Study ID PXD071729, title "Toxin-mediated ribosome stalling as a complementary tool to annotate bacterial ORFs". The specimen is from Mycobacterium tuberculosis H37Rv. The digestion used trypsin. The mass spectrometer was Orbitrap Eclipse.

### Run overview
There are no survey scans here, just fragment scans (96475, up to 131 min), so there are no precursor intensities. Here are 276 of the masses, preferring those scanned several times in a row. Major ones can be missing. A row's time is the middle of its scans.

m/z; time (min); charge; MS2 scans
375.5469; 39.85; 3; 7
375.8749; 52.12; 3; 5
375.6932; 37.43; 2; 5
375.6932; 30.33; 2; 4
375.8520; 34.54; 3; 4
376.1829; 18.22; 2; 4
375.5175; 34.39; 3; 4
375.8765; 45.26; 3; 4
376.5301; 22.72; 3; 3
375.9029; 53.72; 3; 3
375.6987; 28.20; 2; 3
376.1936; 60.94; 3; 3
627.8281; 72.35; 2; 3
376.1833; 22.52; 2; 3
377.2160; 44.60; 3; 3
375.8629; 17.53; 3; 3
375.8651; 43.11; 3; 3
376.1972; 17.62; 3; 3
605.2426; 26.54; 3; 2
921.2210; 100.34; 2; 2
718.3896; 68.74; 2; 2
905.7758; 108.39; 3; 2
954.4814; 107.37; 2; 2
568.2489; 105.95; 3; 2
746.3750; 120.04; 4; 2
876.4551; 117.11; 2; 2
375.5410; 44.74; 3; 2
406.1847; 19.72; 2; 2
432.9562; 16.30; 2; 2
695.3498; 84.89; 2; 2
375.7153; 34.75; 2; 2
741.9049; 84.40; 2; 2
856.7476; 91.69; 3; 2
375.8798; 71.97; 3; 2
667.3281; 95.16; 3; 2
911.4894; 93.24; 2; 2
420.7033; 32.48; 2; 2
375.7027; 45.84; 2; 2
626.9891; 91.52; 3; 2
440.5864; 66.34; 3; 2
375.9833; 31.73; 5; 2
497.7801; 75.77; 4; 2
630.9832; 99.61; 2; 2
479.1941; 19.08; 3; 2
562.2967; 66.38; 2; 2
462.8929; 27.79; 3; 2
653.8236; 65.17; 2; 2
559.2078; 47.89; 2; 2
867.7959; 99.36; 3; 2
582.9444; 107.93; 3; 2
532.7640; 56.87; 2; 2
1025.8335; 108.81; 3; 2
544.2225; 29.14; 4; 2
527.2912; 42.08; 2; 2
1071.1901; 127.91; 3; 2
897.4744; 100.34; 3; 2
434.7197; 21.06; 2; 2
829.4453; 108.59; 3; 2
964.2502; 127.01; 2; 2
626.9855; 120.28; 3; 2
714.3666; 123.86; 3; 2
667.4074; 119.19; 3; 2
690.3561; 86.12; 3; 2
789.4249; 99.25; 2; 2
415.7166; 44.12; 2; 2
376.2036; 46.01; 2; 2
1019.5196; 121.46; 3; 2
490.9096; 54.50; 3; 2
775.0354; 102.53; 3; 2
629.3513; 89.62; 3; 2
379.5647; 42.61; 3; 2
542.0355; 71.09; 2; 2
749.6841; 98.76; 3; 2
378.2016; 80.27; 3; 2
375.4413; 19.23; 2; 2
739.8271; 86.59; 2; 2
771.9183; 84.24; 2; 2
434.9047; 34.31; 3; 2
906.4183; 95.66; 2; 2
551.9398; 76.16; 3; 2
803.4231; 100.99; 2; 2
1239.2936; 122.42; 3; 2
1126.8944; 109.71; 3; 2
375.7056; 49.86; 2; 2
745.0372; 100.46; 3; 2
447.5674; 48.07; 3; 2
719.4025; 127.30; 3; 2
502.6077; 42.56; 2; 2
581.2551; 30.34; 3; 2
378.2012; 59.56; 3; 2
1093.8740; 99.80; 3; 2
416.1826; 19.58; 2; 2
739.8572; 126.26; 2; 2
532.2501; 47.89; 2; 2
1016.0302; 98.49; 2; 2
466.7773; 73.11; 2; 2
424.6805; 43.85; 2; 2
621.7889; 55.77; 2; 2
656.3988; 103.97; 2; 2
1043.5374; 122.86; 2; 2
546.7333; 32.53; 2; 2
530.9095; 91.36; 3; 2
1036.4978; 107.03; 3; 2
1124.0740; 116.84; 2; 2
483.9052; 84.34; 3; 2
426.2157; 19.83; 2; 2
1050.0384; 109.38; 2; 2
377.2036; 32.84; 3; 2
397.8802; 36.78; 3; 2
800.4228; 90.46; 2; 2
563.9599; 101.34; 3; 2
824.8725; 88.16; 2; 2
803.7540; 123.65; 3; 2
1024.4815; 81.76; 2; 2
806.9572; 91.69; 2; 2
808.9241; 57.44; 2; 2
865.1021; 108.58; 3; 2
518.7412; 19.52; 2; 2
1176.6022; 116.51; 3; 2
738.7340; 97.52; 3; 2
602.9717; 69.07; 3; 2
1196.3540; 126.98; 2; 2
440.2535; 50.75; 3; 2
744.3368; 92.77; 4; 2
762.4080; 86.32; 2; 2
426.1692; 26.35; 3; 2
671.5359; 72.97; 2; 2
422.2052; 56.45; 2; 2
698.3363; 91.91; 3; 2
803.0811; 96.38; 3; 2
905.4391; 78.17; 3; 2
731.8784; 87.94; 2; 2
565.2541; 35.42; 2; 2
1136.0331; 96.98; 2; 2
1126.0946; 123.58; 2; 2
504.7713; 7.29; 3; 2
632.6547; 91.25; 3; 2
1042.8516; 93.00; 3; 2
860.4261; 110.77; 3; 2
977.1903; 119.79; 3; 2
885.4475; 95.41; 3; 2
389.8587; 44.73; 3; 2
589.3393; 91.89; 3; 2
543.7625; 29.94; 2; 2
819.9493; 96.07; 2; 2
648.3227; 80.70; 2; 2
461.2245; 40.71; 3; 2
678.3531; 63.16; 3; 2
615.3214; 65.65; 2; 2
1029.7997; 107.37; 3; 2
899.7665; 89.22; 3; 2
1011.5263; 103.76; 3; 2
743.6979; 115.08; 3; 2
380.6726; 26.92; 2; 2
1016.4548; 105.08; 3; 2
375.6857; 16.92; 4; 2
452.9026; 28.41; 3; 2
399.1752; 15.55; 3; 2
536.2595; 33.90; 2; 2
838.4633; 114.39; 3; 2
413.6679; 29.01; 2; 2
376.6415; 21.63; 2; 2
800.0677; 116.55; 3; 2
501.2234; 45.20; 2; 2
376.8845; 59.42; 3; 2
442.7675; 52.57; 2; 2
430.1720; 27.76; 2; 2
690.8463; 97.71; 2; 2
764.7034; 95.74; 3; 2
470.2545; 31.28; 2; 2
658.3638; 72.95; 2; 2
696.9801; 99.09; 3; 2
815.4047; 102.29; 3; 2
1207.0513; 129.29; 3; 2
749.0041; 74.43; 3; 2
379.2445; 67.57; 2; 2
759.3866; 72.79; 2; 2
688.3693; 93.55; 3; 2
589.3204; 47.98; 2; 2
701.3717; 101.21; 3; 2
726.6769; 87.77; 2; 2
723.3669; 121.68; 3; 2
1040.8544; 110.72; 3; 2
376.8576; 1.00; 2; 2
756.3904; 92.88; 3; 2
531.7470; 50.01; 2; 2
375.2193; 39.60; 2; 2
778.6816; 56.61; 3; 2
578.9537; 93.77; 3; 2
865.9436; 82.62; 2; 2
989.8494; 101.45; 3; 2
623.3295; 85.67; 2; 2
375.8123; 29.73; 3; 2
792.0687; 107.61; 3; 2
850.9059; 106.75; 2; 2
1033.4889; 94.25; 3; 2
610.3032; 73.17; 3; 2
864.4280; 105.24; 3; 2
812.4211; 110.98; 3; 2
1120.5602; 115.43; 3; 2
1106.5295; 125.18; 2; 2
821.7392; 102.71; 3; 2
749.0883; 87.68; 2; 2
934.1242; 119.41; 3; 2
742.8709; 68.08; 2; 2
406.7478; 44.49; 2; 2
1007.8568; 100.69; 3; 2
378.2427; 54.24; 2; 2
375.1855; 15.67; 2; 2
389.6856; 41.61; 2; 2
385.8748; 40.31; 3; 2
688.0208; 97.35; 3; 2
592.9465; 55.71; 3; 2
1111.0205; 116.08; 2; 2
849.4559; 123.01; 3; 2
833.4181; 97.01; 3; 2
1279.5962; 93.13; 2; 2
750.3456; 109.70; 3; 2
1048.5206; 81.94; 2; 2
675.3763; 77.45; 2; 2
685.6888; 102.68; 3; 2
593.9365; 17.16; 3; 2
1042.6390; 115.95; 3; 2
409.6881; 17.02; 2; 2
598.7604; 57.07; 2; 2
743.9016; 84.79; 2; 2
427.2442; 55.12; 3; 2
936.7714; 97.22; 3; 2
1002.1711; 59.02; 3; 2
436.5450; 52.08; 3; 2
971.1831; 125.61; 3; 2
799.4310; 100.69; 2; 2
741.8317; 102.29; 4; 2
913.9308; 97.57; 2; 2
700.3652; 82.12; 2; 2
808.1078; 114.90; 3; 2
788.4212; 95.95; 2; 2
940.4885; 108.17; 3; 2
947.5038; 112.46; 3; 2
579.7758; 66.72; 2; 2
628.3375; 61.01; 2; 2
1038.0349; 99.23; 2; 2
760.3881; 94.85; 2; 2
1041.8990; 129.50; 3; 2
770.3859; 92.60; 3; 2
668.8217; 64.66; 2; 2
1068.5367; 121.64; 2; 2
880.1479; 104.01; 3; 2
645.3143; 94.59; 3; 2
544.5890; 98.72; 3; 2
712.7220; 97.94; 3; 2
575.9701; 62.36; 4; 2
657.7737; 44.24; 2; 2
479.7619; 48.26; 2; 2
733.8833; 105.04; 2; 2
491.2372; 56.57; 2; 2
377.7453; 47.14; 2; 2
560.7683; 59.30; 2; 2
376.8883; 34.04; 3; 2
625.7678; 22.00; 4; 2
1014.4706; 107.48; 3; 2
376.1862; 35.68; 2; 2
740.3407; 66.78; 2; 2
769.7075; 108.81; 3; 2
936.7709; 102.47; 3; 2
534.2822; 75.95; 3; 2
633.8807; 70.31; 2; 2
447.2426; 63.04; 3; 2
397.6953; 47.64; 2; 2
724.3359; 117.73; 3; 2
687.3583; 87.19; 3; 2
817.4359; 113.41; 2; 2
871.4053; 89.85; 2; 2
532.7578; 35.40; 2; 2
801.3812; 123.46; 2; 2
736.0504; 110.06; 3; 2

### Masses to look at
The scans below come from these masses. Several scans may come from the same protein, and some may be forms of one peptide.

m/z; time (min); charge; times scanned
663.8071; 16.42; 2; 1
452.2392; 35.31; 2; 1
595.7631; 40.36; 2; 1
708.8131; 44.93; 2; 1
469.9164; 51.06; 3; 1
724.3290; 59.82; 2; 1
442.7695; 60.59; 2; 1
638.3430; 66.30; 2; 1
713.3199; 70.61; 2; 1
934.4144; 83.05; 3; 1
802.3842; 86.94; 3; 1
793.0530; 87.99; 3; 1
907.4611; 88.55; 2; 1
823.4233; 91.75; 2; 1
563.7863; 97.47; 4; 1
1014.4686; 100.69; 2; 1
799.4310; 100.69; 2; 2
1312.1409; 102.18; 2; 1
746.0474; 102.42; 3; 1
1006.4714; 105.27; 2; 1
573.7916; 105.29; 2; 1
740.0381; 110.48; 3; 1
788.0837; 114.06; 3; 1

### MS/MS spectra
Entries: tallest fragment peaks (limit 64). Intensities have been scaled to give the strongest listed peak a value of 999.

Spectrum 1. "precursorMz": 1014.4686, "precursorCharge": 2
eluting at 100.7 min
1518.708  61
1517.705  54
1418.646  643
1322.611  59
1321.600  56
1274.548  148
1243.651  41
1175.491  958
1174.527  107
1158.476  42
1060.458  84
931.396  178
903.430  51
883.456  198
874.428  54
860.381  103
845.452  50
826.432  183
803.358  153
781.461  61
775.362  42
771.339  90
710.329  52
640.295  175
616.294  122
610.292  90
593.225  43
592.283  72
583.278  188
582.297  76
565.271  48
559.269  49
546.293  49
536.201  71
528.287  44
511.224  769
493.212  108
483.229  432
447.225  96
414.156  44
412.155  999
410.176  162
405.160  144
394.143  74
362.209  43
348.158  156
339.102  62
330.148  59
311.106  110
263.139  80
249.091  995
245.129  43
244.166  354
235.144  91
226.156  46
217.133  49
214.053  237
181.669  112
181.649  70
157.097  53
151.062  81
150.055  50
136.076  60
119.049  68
Proposed peptide: TM[Oxidation]YVVPFC[Carbamidomethyl]MGPLGAEDPK - 99%
Source protein: Phosphoenolpyruvate carboxykinase [GTP] (pckG, P9WIH3)
Peak annotations:
244.166 → y2
559.269 → y5
616.294 → y6
826.432 → y8
883.456 → y9
1174.527 → y11
1321.600 → y12
1418.646 → y13
1517.705 → y14
249.091 → b2
412.155 → b3
511.224 → b4
610.292 → b5
226.156 → y2-H2O
348.158 → b3-CH4SO
394.143 → b3-H2O
447.225 → b4-CH4SO
493.212 → b4-H2O
546.293 → b5-CH4SO
592.283 → b5-H2O
483.229 → a4
582.297 → a5
217.133 → int PF-CO
235.144 → int YV-CO
245.129 → int PF
263.139 → int YV
311.106 → int M[Oxidation]Y
362.209 → int YVV
405.160 → int PFC[Carbamidomethyl]
410.176 → int M[Oxidation]YV
536.201 → int PFC[Carbamidomethyl]M
593.225 → int PFC[Carbamidomethyl]MG
136.076 → Y immonium
1322.611 → y12 iso1
1518.708 → y14 iso1

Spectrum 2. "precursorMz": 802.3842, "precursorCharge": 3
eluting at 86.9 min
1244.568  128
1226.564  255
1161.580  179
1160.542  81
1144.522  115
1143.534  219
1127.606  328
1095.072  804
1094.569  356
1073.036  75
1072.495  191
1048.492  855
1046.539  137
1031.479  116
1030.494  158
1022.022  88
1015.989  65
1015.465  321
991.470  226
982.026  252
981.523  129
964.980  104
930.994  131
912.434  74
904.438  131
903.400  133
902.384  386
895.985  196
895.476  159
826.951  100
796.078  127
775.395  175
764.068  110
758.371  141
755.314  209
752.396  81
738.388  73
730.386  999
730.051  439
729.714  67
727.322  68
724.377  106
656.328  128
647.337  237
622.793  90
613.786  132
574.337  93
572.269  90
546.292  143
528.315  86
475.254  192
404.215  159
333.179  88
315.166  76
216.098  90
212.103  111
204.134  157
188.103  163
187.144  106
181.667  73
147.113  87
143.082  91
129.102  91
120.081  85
Proposed peptide: DW[Dioxidation]QHGVFIGATLGSEQTAAAEGK - 80%; else other - 20%
Source protein: Phosphoenolpyruvate carboxykinase [GTP] (pckG, P9WIH3), if the peptide is right
Peak annotations:
147.113 → y1
204.134 → y2
333.179 → y3
404.215 → y4
475.254 → y5
546.292 → y6
647.337 → y7
775.395 → y8
904.438 → y9
991.470 → y10
1048.492 → y11
1161.580 → y12
752.396 → y16²⁺
755.314 → b6
902.384 → b7
1015.465 → b8
1072.495 → b9
1143.534 → b10
572.269 → b10²⁺
1244.568 → b11
622.793 → b11²⁺
129.102 → y1-H2O
315.166 → y3-H2O
758.371 → y8-NH3
1030.494 → y11-H2O
1031.479 → y11-NH3
1226.564 → b11-H2O
613.786 → b11-H2O²⁺
727.322 → a6
143.082 → int AA
120.081 → F immonium

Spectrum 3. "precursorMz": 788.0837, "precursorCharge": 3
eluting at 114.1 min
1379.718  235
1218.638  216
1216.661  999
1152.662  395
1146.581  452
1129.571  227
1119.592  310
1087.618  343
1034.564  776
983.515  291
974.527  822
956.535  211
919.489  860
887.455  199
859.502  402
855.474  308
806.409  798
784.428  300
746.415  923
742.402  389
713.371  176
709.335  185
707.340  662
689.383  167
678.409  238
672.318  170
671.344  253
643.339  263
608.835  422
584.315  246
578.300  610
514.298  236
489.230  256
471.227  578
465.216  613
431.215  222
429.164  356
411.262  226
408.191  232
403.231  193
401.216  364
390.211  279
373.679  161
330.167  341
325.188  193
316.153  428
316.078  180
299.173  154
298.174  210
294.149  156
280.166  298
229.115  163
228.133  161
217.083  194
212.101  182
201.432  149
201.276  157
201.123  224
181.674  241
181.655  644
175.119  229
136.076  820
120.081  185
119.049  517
Proposed peptide: SDLAGLNLAQYPSILVELGNM[Oxidation]K - 99%
Source protein: N-acetylmuramoyl-L-alanine amidase Rv3717 (Rv3717, I6Y4D2)
Peak annotations:
294.149 → y2
408.191 → y3
465.216 → y4
578.300 → y5
707.340 → y6
806.409 → y7
919.489 → y8
1119.592 → y10
1216.661 → y11
608.835 → y11²⁺
1379.718 → y12
316.153 → b3
671.344 → b7
784.428 → b8
855.474 → b9
983.515 → b10
1146.581 → b11
401.216 → y4-CH4SO
514.298 → y5-CH4SO
1152.662 → y11-CH4SO
1129.571 → b11-NH3
643.339 → a7
201.123 → int SI
228.133 → int LN
280.166 → int PSI-H2O
298.174 → int PSI
299.173 → int NLA
411.262 → int PSIL
136.076 → Y immonium

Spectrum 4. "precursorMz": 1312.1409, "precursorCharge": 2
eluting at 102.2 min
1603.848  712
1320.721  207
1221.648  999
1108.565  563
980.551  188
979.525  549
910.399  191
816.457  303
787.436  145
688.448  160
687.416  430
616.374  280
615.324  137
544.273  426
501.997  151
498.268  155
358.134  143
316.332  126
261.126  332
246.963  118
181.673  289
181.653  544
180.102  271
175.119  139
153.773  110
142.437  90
Proposed peptide: LM[Oxidation]SESVDGGQPWVLEYEAGTAVIR - 90%
Source protein: Uncharacterized protein (A4S10_01059, A0A066RVX7)
Peak annotations:
175.119 → y1
616.374 → y6
687.416 → y7
816.457 → y8
979.525 → y9
1108.565 → y10
1221.648 → y11
1320.721 → y12
1603.848 → y14
261.126 → b2
358.134 → int DGGQ

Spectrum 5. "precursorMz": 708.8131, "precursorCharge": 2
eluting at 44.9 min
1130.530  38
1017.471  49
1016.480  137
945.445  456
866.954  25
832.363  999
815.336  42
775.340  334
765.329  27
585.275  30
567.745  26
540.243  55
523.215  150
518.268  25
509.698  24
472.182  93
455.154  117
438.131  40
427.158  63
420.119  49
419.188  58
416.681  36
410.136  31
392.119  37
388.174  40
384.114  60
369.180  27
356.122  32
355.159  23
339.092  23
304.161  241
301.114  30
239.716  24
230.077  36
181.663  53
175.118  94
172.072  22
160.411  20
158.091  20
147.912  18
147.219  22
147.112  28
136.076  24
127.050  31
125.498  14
Proposed peptide: GNDNALGPC[Carbamidomethyl]VDER - 99%
Source protein: N-acetylmuramoyl-L-alanine amidase Rv3717 (Rv3717, I6Y4D2)
Peak annotations:
175.118 → y1
304.161 → y2
419.188 → y3
775.340 → y6
388.174 → y6²⁺
832.363 → y7
416.681 → y7²⁺
945.445 → y8
1016.480 → y9
1130.530 → y10
172.072 → b2
472.182 → b5
158.091 → y1-NH3
815.336 → y7-NH3
384.114 → b4-NH3
455.154 → b5-NH3
230.077 → int ND
301.114 → int DNA

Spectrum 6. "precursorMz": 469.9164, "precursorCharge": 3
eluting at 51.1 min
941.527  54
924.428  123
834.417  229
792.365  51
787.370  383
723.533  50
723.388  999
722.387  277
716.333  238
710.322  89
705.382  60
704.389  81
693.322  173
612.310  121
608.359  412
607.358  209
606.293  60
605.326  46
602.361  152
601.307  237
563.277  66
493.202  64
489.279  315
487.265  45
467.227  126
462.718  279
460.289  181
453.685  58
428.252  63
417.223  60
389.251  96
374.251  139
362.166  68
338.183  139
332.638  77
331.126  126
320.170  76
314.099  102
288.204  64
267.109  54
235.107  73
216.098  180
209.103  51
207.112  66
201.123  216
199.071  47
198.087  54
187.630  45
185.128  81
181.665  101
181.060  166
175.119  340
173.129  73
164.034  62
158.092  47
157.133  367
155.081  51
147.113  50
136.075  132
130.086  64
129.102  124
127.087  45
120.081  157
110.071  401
Proposed peptide: AIVSLHADGGPASGR - 99%
Source protein: N-acetylmuramoyl-L-alanine amidase Rv3717 (Rv3717, I6Y4D2)
Peak annotations:
175.119 → y1
487.265 → y5
601.307 → y7
716.333 → y8
787.370 → y9
924.428 → y10
462.718 → y10²⁺
612.310 → y13²⁺
185.128 → b2
158.092 → y1-NH3
157.133 → a2
198.087 → int ASG-H2O
216.098 → int ASG
320.170 → int SLH-H2O
338.183 → int SLH
110.071 → H immonium

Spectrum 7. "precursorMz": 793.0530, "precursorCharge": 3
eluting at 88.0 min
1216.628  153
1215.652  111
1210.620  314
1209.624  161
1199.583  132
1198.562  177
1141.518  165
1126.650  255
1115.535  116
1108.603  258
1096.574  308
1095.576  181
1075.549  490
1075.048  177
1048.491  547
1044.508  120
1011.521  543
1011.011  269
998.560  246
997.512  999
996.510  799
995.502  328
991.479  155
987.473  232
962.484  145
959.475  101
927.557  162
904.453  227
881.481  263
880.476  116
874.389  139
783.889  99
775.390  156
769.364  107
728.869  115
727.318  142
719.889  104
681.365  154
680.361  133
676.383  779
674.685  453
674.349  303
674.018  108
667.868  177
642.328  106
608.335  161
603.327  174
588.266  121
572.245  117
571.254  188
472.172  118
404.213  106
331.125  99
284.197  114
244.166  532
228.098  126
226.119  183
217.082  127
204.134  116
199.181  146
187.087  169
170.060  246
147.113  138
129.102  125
Proposed peptide: DW[Trp->Kynurenin]QHGVFIGATLGSEQTAAAEGK - 80%; else other - 20%
Source protein: Phosphoenolpyruvate carboxykinase [GTP] (pckG, P9WIH3), if the peptide is right
Peak annotations:
147.113 → y1
204.134 → y2
404.213 → y4
775.390 → y8
904.453 → y9
991.479 → y10
1048.491 → y11
727.318 → b6
874.389 → b7
987.473 → b8
1044.508 → b9
1115.535 → b10
129.102 → y1-H2O
1198.562 → b11-H2O
959.475 → a8

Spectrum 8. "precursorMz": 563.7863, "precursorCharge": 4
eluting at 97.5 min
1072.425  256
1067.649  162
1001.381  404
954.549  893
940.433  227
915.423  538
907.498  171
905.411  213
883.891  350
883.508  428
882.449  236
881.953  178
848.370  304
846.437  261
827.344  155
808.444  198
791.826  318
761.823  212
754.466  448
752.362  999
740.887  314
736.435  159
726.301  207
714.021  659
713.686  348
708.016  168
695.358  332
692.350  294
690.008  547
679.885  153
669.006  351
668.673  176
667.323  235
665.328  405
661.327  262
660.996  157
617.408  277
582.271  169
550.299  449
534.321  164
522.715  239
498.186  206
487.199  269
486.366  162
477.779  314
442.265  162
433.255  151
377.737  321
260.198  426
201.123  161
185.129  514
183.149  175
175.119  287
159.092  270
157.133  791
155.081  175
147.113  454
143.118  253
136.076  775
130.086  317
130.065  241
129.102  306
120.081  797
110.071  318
Proposed peptide: IASAM[Oxidation]AHDEGWLAEHMLILK - 99%
Source protein: Phosphoenolpyruvate carboxykinase [GTP] (pckG, P9WIH3)
Peak annotations:
147.113 → y1
260.198 → y2
486.366 → y4
617.408 → y5
754.466 → y6
377.737 → y6²⁺
883.508 → y7
954.549 → y8
477.779 → y8²⁺
534.321 → y9²⁺
846.437 → y14²⁺
881.953 → y15²⁺
660.996 → y17³⁺
690.008 → y18³⁺
713.686 → y19³⁺
185.129 → b2
883.891 → b16²⁺
940.433 → b17²⁺
129.102 → y1-H2O
130.086 → y1-NH3
433.255 → y7-H2O²⁺
157.133 → a2
110.071 → H immonium
159.092 → W immonium
661.327 → y17³⁺ iso1
714.021 → y19³⁺ iso1
882.449 → y15²⁺ iso1
Further peaks fit a co-eluting peptide: EAEADLFYSDFVER/3 at m/z 564.26, with y1 175.119, y4 550.299, y5 665.328, y6 752.362, y7 915.423

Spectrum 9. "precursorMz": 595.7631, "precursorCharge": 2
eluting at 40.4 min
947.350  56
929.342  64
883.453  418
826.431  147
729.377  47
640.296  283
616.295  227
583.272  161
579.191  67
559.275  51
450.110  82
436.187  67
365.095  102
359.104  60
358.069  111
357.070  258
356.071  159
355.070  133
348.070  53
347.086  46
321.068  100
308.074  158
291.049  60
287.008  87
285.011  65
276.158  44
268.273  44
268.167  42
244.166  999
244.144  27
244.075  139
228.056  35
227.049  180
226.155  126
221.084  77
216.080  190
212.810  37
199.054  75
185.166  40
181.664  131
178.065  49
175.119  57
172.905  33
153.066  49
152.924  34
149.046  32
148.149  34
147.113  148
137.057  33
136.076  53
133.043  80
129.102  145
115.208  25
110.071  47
Compared with scan 1, this peptide measures about 837.41 Da lighter. The peaks in common include that scan's y2, y5, y6, y8 and y9.
Proposed peptide: C[Carbamidomethyl]M[Oxidation]GPLGAEDPK - 99%
Source protein: Phosphoenolpyruvate carboxykinase [GTP] (pckG, P9WIH3)
Peak annotations:
147.113 → y1
244.166 → y2
559.275 → y5
616.295 → y6
729.377 → y7
826.431 → y8
883.453 → y9
308.074 → b2
365.095 → b3
947.350 → b9
129.102 → y1-H2O
226.155 → y2-H2O
244.075 → b2-CH4SO
347.086 → b3-H2O
929.342 → b9-H2O
133.043 → a1
268.167 → int GPL
583.272 → int PLGAED

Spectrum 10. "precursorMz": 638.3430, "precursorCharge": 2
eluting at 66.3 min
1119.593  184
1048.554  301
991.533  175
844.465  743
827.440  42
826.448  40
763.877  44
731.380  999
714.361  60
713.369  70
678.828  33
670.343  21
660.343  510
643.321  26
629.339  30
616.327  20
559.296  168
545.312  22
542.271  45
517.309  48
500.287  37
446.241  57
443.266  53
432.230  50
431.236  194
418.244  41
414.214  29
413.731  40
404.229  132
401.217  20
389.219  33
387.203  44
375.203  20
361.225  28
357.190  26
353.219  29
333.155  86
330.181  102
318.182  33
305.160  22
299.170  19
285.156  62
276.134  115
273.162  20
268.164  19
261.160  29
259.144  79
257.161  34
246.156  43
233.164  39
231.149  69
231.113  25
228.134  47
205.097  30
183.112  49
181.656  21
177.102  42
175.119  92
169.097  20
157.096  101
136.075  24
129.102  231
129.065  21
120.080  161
Proposed peptide: GVAGFLATQGQAR - 99%
Source protein: N-acetylmuramoyl-L-alanine amidase Rv3717 (Rv3717, I6Y4D2)
Peak annotations:
175.119 → y1
246.156 → y2
431.236 → y4
559.296 → y5
660.343 → y6
731.380 → y7
844.465 → y8
991.533 → y9
1048.554 → y10
1119.593 → y11
157.096 → b2
228.134 → b3
285.156 → b4
545.312 → b6
357.190 → y3-NH3
542.271 → y5-NH3
643.321 → y6-NH3
713.369 → y7-H2O
714.361 → y7-NH3
826.448 → y8-H2O
413.731 → y8-H2O²⁺
414.214 → b5-H2O
827.440 → b9-H2O
129.102 → a2
257.161 → a4
629.339 → p-H2O²⁺
129.065 → int AG
177.102 → int GF-CO
205.097 → int GF
233.164 → int FL-CO
261.160 → int FL
276.134 → int AGF
318.182 → int GFL
375.203 → int VAGF
389.219 → int AGFL
120.080 → F immonium

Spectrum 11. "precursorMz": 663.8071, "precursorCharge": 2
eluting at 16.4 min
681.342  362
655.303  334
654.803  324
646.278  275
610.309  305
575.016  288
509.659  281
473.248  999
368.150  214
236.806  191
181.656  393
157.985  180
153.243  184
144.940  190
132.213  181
Proposed peptide: ETETNAAHPNSR - 90%
Source protein: Phosphoenolpyruvate carboxykinase [GTP] (pckG, P9WIH3)
Peak annotations:
473.248 → y4
610.309 → y5
681.342 → y6
646.278 → b6
654.803 → p-H2O²⁺
655.303 → p-NH3²⁺

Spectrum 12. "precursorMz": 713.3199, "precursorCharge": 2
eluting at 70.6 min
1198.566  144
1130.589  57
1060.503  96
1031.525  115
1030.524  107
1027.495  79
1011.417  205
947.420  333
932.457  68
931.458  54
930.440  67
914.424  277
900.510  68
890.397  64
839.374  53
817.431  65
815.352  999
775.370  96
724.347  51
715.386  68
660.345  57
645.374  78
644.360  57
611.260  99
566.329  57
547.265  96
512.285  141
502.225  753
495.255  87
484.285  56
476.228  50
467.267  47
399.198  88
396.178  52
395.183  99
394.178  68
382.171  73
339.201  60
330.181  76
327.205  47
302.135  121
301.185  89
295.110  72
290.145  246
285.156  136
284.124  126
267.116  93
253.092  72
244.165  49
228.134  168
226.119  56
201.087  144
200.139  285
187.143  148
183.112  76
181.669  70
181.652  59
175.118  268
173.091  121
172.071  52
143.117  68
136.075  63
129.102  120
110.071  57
Proposed peptide: AETLGDDIAW[Dioxidation]M[Oxidation]R - 40%; else other - 60%
Source protein: Phosphoenolpyruvate carboxykinase [GTP] (pckG, P9WIH3), if the peptide is right
Peak annotations:
175.118 → y1
611.260 → y4
724.347 → y5
839.374 → y6
1011.417 → y8
201.087 → b2
302.135 → b3
476.228 → y3-CH4SO
547.265 → y4-CH4SO
660.345 → y5-CH4SO
775.370 → y6-CH4SO
890.397 → y7-CH4SO
947.420 → y8-CH4SO
1060.503 → y9-CH4SO
284.124 → b3-H2O
173.091 → a2

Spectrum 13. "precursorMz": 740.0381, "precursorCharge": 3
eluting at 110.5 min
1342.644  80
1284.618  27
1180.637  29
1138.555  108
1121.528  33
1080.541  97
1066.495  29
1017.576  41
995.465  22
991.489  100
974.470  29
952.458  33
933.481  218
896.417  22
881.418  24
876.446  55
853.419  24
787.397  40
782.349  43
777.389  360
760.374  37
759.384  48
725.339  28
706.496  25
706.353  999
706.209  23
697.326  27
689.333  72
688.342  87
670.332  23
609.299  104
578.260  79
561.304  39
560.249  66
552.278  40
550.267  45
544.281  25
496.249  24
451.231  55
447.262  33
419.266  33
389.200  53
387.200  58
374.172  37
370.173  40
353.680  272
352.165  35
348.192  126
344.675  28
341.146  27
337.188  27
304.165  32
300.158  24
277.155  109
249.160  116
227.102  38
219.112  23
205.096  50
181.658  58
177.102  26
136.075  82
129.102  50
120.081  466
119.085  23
Proposed peptide: LYAVNPEFGFFGVAPGTNW[Trp->Kynurenin]K - 90%
Source protein: Phosphoenolpyruvate carboxykinase [GTP] (pckG, P9WIH3)
Peak annotations:
337.188 → y2
451.231 → y3
552.278 → y4
609.299 → y5
706.353 → y6
353.680 → y6²⁺
777.389 → y7
389.200 → y7²⁺
933.481 → y9
1080.541 → y10
277.155 → b2
348.192 → b3
447.262 → b4
561.304 → b5
787.397 → b7
991.489 → b9
1138.555 → b10
1342.644 → b12
129.102 → y1-H2O
688.342 → y6-H2O
689.333 → y6-NH3
344.675 → y6-H2O²⁺
759.384 → y7-H2O
544.281 → b5-NH3
974.470 → b9-NH3
1121.528 → b10-NH3
249.160 → a2
419.266 → a4
177.102 → int FG-CO
205.096 → int FG
227.102 → int PE
304.165 → int FGV
341.146 → int NPE
352.165 → int FGF
370.173 → int PGTN
374.172 → int PEF
560.249 → int PGTNW[Trp->Kynurenin]
578.260 → int PEFGF
120.081 → F immonium
136.075 → Y immonium

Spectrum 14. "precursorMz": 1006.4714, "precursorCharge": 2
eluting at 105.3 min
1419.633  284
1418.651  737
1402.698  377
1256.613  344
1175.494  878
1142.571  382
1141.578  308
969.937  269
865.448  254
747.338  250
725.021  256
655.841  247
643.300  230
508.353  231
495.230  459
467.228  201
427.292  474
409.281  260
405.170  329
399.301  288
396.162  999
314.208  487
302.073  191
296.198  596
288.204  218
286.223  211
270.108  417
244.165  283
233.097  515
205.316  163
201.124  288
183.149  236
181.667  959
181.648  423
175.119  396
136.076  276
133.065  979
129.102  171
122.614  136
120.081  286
Against scan 1, this peptide measures about 15.99 Da lighter. Recurring here: scan 1's y2 and y13. Moved by the same mass: scan 1's b2 to 233.097, b3 to 396.162, b4 to 495.230.
Proposed peptide: TMYVVPFC[Carbamidomethyl]MGPLGAEDPK - 90%
Source protein: Phosphoenolpyruvate carboxykinase [GTP] (pckG, P9WIH3)
Peak annotations:
244.165 → y2
1418.651 → y13
233.097 → b2
396.162 → b3
495.230 → b4
129.102 → y1-H2O
865.448 → y9-H2O
296.198 → int VVP
120.081 → F immonium
136.076 → Y immonium

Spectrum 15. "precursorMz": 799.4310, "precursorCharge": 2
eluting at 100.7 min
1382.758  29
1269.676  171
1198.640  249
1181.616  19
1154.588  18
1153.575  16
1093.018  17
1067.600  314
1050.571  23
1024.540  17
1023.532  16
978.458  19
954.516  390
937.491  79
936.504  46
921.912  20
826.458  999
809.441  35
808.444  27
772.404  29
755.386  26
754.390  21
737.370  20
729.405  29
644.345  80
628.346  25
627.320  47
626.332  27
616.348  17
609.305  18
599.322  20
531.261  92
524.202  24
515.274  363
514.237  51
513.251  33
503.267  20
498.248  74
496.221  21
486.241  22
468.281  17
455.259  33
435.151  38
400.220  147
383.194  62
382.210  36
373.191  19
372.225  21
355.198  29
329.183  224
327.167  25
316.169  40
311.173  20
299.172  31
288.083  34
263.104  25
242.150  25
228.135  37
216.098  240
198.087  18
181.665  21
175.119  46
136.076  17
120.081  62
Proposed peptide: TNLAMLQPTIPGWR - 99%
Source protein: Phosphoenolpyruvate carboxykinase [GTP] (pckG, P9WIH3)
Peak annotations:
175.119 → y1
515.274 → y4
729.405 → y6
826.458 → y7
954.516 → y8
1067.600 → y9
1198.640 → y10
1269.676 → y11
1382.758 → y12
216.098 → b2
329.183 → b3
400.220 → b4
531.261 → b5
644.345 → b6
772.404 → b7
498.248 → y4-NH3
808.444 → y7-H2O
936.504 → y8-H2O
937.491 → y8-NH3
1050.571 → y9-NH3
1181.616 → y10-NH3
198.087 → b2-H2O
311.173 → b3-H2O
382.210 → b4-H2O
383.194 → b4-NH3
513.251 → b5-H2O
514.237 → b5-NH3
626.332 → b6-H2O
627.320 → b6-NH3
754.390 → b7-H2O
372.225 → a4
503.267 → a5
616.348 → a6
228.135 → int NL
242.150 → int LQ
299.172 → int NLA
316.169 → int LAM
327.167 → int QPT
373.191 → int MLQ

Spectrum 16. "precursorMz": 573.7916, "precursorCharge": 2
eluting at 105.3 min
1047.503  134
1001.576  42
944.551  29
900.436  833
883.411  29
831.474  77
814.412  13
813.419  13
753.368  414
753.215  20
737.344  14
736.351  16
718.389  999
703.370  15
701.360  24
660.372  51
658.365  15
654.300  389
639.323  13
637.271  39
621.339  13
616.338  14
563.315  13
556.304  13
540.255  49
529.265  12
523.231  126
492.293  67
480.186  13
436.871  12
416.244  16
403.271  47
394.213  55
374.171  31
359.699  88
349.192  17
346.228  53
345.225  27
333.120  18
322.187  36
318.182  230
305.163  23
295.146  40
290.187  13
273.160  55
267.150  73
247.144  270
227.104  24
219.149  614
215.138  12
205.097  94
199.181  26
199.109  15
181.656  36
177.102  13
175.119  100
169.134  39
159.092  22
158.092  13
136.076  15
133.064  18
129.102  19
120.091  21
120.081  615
Proposed peptide: VFFVNW[Dioxidation]FR - 90%
Source protein: Phosphoenolpyruvate carboxykinase [GTP] (pckG, P9WIH3)
Peak annotations:
175.119 → y1
322.187 → y2
540.255 → y3
654.300 → y4
753.368 → y5
900.436 → y6
1047.503 → y7
247.144 → b2
394.213 → b3
158.092 → y1-NH3
305.163 → y2-NH3
523.231 → y3-NH3
637.271 → y4-NH3
883.411 → y6-NH3
219.149 → a2
267.150 → int FF-CO
295.146 → int FF
333.120 → int NW[Dioxidation]
480.186 → int NW[Dioxidation]F
120.081 → F immonium
159.092 → W immonium

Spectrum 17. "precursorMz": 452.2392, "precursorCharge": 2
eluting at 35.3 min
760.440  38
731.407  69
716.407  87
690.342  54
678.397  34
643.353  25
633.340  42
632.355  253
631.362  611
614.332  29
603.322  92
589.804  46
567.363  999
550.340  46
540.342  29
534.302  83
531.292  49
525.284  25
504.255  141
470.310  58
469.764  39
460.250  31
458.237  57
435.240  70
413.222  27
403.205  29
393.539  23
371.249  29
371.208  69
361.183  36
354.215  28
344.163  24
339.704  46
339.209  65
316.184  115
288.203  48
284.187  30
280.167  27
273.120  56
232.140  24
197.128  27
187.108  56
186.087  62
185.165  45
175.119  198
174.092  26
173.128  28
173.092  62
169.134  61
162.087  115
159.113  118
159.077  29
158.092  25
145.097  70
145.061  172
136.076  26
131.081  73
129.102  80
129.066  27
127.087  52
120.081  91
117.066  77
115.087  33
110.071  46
Proposed peptide: SGQPVM[Oxidation]IR - 99%
Source protein: Uncharacterized protein (A4S10_01059, A0A066RVX7)
Peak annotations:
175.119 → y1
288.203 → y2
435.240 → y3
534.302 → y4
631.362 → y5
316.184 → y5²⁺
145.061 → b2
273.120 → b3
158.092 → y1-NH3
470.310 → y4-CH4SO
567.363 → y5-CH4SO
614.332 → y5-NH3
284.187 → y5-CH4SO²⁺
117.066 → a2
344.163 → int PVM[Oxidation]
Further peaks fit a co-eluting peptide: SVLVTGGNR/2 at m/z 451.76, with b2 187.108, y4 403.205, y5 504.255, y6 603.322, y7 716.407

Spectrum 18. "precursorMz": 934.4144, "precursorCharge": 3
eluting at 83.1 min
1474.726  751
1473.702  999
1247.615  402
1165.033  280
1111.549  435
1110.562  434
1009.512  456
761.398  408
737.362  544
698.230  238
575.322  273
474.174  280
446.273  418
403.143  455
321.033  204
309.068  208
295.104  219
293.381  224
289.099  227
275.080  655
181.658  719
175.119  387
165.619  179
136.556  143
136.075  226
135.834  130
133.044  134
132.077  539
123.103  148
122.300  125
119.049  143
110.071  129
Proposed peptide: NC[Carbamidomethyl]QASGTSTNSGYPEHTFTWETGLR - 90%
Source protein: N-acetylmuramoyl-L-alanine amidase Rv3717 (Rv3717, I6Y4D2)
Peak annotations:
175.119 → y1
446.273 → y4
575.322 → y5
761.398 → y6
1009.512 → y8
1110.562 → y9
1247.615 → y10
1473.702 → y12
737.362 → y12²⁺
275.080 → b2
403.143 → b3
474.174 → b4
289.099 → int C[Carbamidomethyl]Q
110.071 → H immonium
133.044 → C(cam) immonium
136.075 → Y immonium

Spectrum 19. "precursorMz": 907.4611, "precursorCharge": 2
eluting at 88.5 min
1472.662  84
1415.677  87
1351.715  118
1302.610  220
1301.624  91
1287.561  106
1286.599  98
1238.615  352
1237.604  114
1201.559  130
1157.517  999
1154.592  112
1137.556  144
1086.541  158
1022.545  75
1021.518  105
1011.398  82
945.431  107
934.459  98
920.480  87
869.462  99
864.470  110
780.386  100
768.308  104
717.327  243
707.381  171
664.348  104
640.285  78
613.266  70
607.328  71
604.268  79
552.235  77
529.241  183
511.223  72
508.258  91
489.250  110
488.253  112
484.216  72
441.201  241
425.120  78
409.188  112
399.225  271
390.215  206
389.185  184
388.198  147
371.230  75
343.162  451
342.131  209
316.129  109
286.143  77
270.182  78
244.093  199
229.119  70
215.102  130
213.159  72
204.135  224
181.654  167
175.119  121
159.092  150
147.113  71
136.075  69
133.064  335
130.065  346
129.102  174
Proposed peptide: LGVEITDSEYVVVSM[Oxidation]R via the M+1 peak - 90%
Source protein: Phosphoenolpyruvate carboxykinase [GTP] (pckG, P9WIH3)
Peak annotations:
175.119 → y1
409.188 → y3
508.258 → y4
607.328 → y5
869.462 → y7
1301.624 → y11
270.182 → b3
399.225 → b4
1237.604 → y11-CH4SO
371.230 → a4
136.075 → Y immonium
1238.615 → y11-CH4SO iso1

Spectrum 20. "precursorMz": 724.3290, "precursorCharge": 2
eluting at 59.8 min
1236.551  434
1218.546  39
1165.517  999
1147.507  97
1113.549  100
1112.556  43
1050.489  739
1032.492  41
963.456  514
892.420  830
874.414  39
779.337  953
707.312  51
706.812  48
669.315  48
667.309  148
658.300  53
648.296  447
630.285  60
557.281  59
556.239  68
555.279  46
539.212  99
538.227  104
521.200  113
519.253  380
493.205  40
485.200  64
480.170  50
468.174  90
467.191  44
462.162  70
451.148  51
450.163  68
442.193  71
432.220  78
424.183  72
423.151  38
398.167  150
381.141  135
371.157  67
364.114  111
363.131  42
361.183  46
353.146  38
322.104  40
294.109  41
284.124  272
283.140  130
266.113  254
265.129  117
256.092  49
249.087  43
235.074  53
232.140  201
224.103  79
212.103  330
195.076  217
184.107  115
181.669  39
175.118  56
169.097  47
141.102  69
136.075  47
Proposed peptide: NPADSALMESAEGR - 99%
Source protein: N-acetylmuramoyl-L-alanine amidase Rv3717 (Rv3717, I6Y4D2)
Peak annotations:
175.118 → y1
232.140 → y2
361.183 → y3
432.220 → y4
519.253 → y5
648.296 → y6
779.337 → y7
892.420 → y8
963.456 → y9
1050.489 → y10
1165.517 → y11
1236.551 → y12
667.309 → y13²⁺
212.103 → b2
283.140 → b3
398.167 → b4
485.200 → b5
556.239 → b6
669.315 → b7
630.285 → y6-H2O
874.414 → y8-H2O
1147.507 → y11-H2O
1218.546 → y12-H2O
658.300 → y13-H2O²⁺
195.076 → b2-NH3
265.129 → b3-H2O
266.113 → b3-NH3
381.141 → b4-NH3
467.191 → b5-H2O
468.174 → b5-NH3
538.227 → b6-H2O
539.212 → b6-NH3
184.107 → a2
141.102 → int PA-CO
169.097 → int PA
284.124 → int PAD
371.157 → int PADS
442.193 → int PADSA
555.279 → int PADSAL

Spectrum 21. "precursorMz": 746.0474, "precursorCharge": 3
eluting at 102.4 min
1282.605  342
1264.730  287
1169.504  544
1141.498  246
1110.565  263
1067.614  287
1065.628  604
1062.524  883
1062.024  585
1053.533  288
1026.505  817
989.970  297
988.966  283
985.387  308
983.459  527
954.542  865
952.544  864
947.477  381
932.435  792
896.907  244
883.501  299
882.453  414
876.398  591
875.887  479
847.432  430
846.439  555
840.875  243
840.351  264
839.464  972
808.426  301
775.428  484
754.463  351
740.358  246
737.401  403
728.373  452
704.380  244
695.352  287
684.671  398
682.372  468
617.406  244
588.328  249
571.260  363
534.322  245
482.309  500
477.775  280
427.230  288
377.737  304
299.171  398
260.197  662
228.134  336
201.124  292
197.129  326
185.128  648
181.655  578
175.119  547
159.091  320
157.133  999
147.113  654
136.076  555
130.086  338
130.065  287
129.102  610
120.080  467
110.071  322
Against scan 8, the neutral mass is about 16.00 Da lighter. The peaks in common include scan 8's y5, y6, y6²⁺, y7, y8, y8²⁺, y9²⁺ and y14²⁺. Moved by the same mass, divided by the ion's charge: that scan's b16²⁺ to 875.887, b17²⁺ to 932.435, y18³⁺ to 684.671.
Proposed peptide: IASAMAHDEGWLAEHMLILK - 99%
Source protein: Phosphoenolpyruvate carboxykinase [GTP] (pckG, P9WIH3)
Peak annotations:
147.113 → y1
260.197 → y2
617.406 → y5
754.463 → y6
377.737 → y6²⁺
883.501 → y7
954.542 → y8
477.775 → y8²⁺
1067.614 → y9
534.322 → y9²⁺
846.439 → y14²⁺
947.477 → y16²⁺
1026.505 → y18²⁺
684.671 → y18³⁺
1062.024 → y19²⁺
185.128 → b2
1169.504 → b11
1282.605 → b12
875.887 → b16²⁺
932.435 → b17²⁺
988.966 → b18²⁺
129.102 → y1-H2O
130.086 → y1-NH3
157.133 → a2
110.071 → H immonium
159.091 → W immonium
1062.524 → y19²⁺ iso1

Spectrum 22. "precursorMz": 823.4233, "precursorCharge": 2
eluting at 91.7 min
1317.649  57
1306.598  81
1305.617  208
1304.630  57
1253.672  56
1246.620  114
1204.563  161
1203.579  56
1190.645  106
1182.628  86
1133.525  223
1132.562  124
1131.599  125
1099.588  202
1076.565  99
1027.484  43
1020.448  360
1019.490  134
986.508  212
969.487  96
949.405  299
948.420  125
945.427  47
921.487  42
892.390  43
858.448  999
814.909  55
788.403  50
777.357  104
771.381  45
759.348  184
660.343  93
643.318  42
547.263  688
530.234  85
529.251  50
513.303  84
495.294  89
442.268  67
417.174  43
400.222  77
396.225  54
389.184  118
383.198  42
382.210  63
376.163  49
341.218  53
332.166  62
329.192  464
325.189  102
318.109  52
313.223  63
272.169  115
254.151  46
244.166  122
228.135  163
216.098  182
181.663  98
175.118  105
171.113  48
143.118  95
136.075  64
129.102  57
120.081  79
Against scan 15, the neutral mass is about 47.98 Da heavier. Shared peaks include that scan's b2, b4 and y1. Moved by the same mass: scan 15's y10 to 1246.620, y11 to 1317.649.
Proposed peptide: TNLAM[Oxidation]LQPTIPGW[Dioxidation]R - 90%
Source protein: Phosphoenolpyruvate carboxykinase [GTP] (pckG, P9WIH3)
Peak annotations:
175.118 → y1
858.448 → y7
1246.620 → y10
1317.649 → y11
216.098 → b2
400.222 → b4
547.263 → b5
660.343 → b6
788.403 → b7
986.508 → b9
1099.588 → b10
1253.672 → b12
376.163 → y2-NH3
1182.628 → y10-CH4SO
382.210 → b4-H2O
383.198 → b4-NH3
529.251 → b5-H2O
530.234 → b5-NH3
643.318 → b6-NH3
771.381 → b7-NH3
969.487 → b9-NH3
814.909 → p-NH3²⁺
228.135 → int NL
332.166 → int LAM[Oxidation]

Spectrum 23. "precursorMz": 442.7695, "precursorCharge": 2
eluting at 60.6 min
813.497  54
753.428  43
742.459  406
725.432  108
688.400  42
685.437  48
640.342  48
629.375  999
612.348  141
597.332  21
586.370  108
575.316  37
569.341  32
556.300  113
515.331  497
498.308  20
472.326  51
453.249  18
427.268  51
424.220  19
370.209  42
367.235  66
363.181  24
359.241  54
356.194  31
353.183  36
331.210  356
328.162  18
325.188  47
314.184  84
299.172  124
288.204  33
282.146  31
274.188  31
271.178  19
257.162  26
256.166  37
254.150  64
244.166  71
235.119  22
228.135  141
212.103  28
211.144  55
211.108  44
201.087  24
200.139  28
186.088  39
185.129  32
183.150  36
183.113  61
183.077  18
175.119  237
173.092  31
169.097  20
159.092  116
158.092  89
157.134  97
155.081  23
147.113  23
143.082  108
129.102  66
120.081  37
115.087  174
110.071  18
Proposed peptide: AALNALGVR - 99%
Source protein: N-acetylmuramoyl-L-alanine amidase Rv3717 (Rv3717, I6Y4D2)
Peak annotations:
175.119 → y1
274.188 → y2
331.210 → y3
515.331 → y5
629.375 → y6
742.459 → y7
813.497 → y8
143.082 → b2
256.166 → b3
370.209 → b4
158.092 → y1-NH3
257.162 → y2-NH3
314.184 → y3-NH3
427.268 → y4-NH3
498.308 → y5-NH3
612.348 → y6-NH3
725.432 → y7-NH3
353.183 → b4-NH3
424.220 → b5-NH3
115.087 → a2
157.134 → int AL-CO
185.129 → int AL
186.088 → int NA
200.139 → int LN-CO
228.135 → int LN
299.172 → int ALN
356.194 → int NALG
Further peaks fit a co-eluting peptide: EAVNLALR/2 at m/z 443.26, with b2 201.087, y2 288.204, y3 359.241, y4 472.326, y5 586.370, y6 685.437

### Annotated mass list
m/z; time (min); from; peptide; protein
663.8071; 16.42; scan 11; ETETNAAHPNSR; pckG
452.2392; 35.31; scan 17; SGQPVM[Oxidation]IR; Uncharacterized protein (A0A066RVX7)
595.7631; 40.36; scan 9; C[Carbamidomethyl]M[Oxidation]GPLGAEDPK; pckG
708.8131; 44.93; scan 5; GNDNALGPC[Carbamidomethyl]VDER; Rv3717
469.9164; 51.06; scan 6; AIVSLHADGGPASGR; Rv3717
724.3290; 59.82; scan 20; NPADSALMESAEGR; Rv3717
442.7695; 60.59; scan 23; AALNALGVR; Rv3717
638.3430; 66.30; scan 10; GVAGFLATQGQAR; Rv3717
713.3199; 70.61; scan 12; AETLGDDIAW[Dioxidation]M[Oxidation]R (only a guess); pckG, if the peptide is right
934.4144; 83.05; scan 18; NC[Carbamidomethyl]QASGTSTNSGYPEHTFTWETGLR; Rv3717
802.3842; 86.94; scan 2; DW[Dioxidation]QHGVFIGATLGSEQTAAAEGK (uncertain); pckG, if the peptide is right
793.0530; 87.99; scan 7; DW[Trp->Kynurenin]QHGVFIGATLGSEQTAAAEGK (uncertain); pckG, if the peptide is right
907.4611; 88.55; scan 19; LGVEITDSEYVVVSM[Oxidation]R via the M+1 peak; pckG
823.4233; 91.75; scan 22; TNLAM[Oxidation]LQPTIPGW[Dioxidation]R; pckG
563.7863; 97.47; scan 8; IASAM[Oxidation]AHDEGWLAEHMLILK; pckG
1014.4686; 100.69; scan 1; TM[Oxidation]YVVPFC[Carbamidomethyl]MGPLGAEDPK; pckG
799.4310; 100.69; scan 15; TNLAMLQPTIPGWR; pckG
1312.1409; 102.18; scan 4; LM[Oxidation]SESVDGGQPWVLEYEAGTAVIR; Uncharacterized protein (A0A066RVX7)
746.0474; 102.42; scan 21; IASAMAHDEGWLAEHMLILK; pckG
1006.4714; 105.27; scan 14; TMYVVPFC[Carbamidomethyl]MGPLGAEDPK; pckG
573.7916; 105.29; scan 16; VFFVNW[Dioxidation]FR; pckG
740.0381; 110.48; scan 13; LYAVNPEFGFFGVAPGTNW[Trp->Kynurenin]K; pckG
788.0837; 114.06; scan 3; SDLAGLNLAQYPSILVELGNM[Oxidation]K; Rv3717

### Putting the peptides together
- Scans 1, 8, 9, 11, 13, 14, 15, 16, 19, 21 and 22: 8 peptides of Phosphoenolpyruvate carboxykinase [GTP] (pckG, P9WIH3). These scans cover residues 124-157, 235-254, 276-289, 308-327, 378-389 and 496-503 of its 606 residues. Scans 2, 7 and 12 may belong here too.
- Scans 3, 5, 6, 10, 18, 20 and 23: 7 peptides of N-acetylmuramoyl-L-alanine amidase Rv3717 (Rv3717, I6Y4D2). These scans cover residues 56-80, 83-91, 97-109, 120-134, 184-219 and 229-241 of its 241 residues.
- Scans 4 and 17: 2 peptides of Uncharacterized protein (A4S10_01059, A0A066RVX7). These scans cover residues 43-74 of its 83 residues.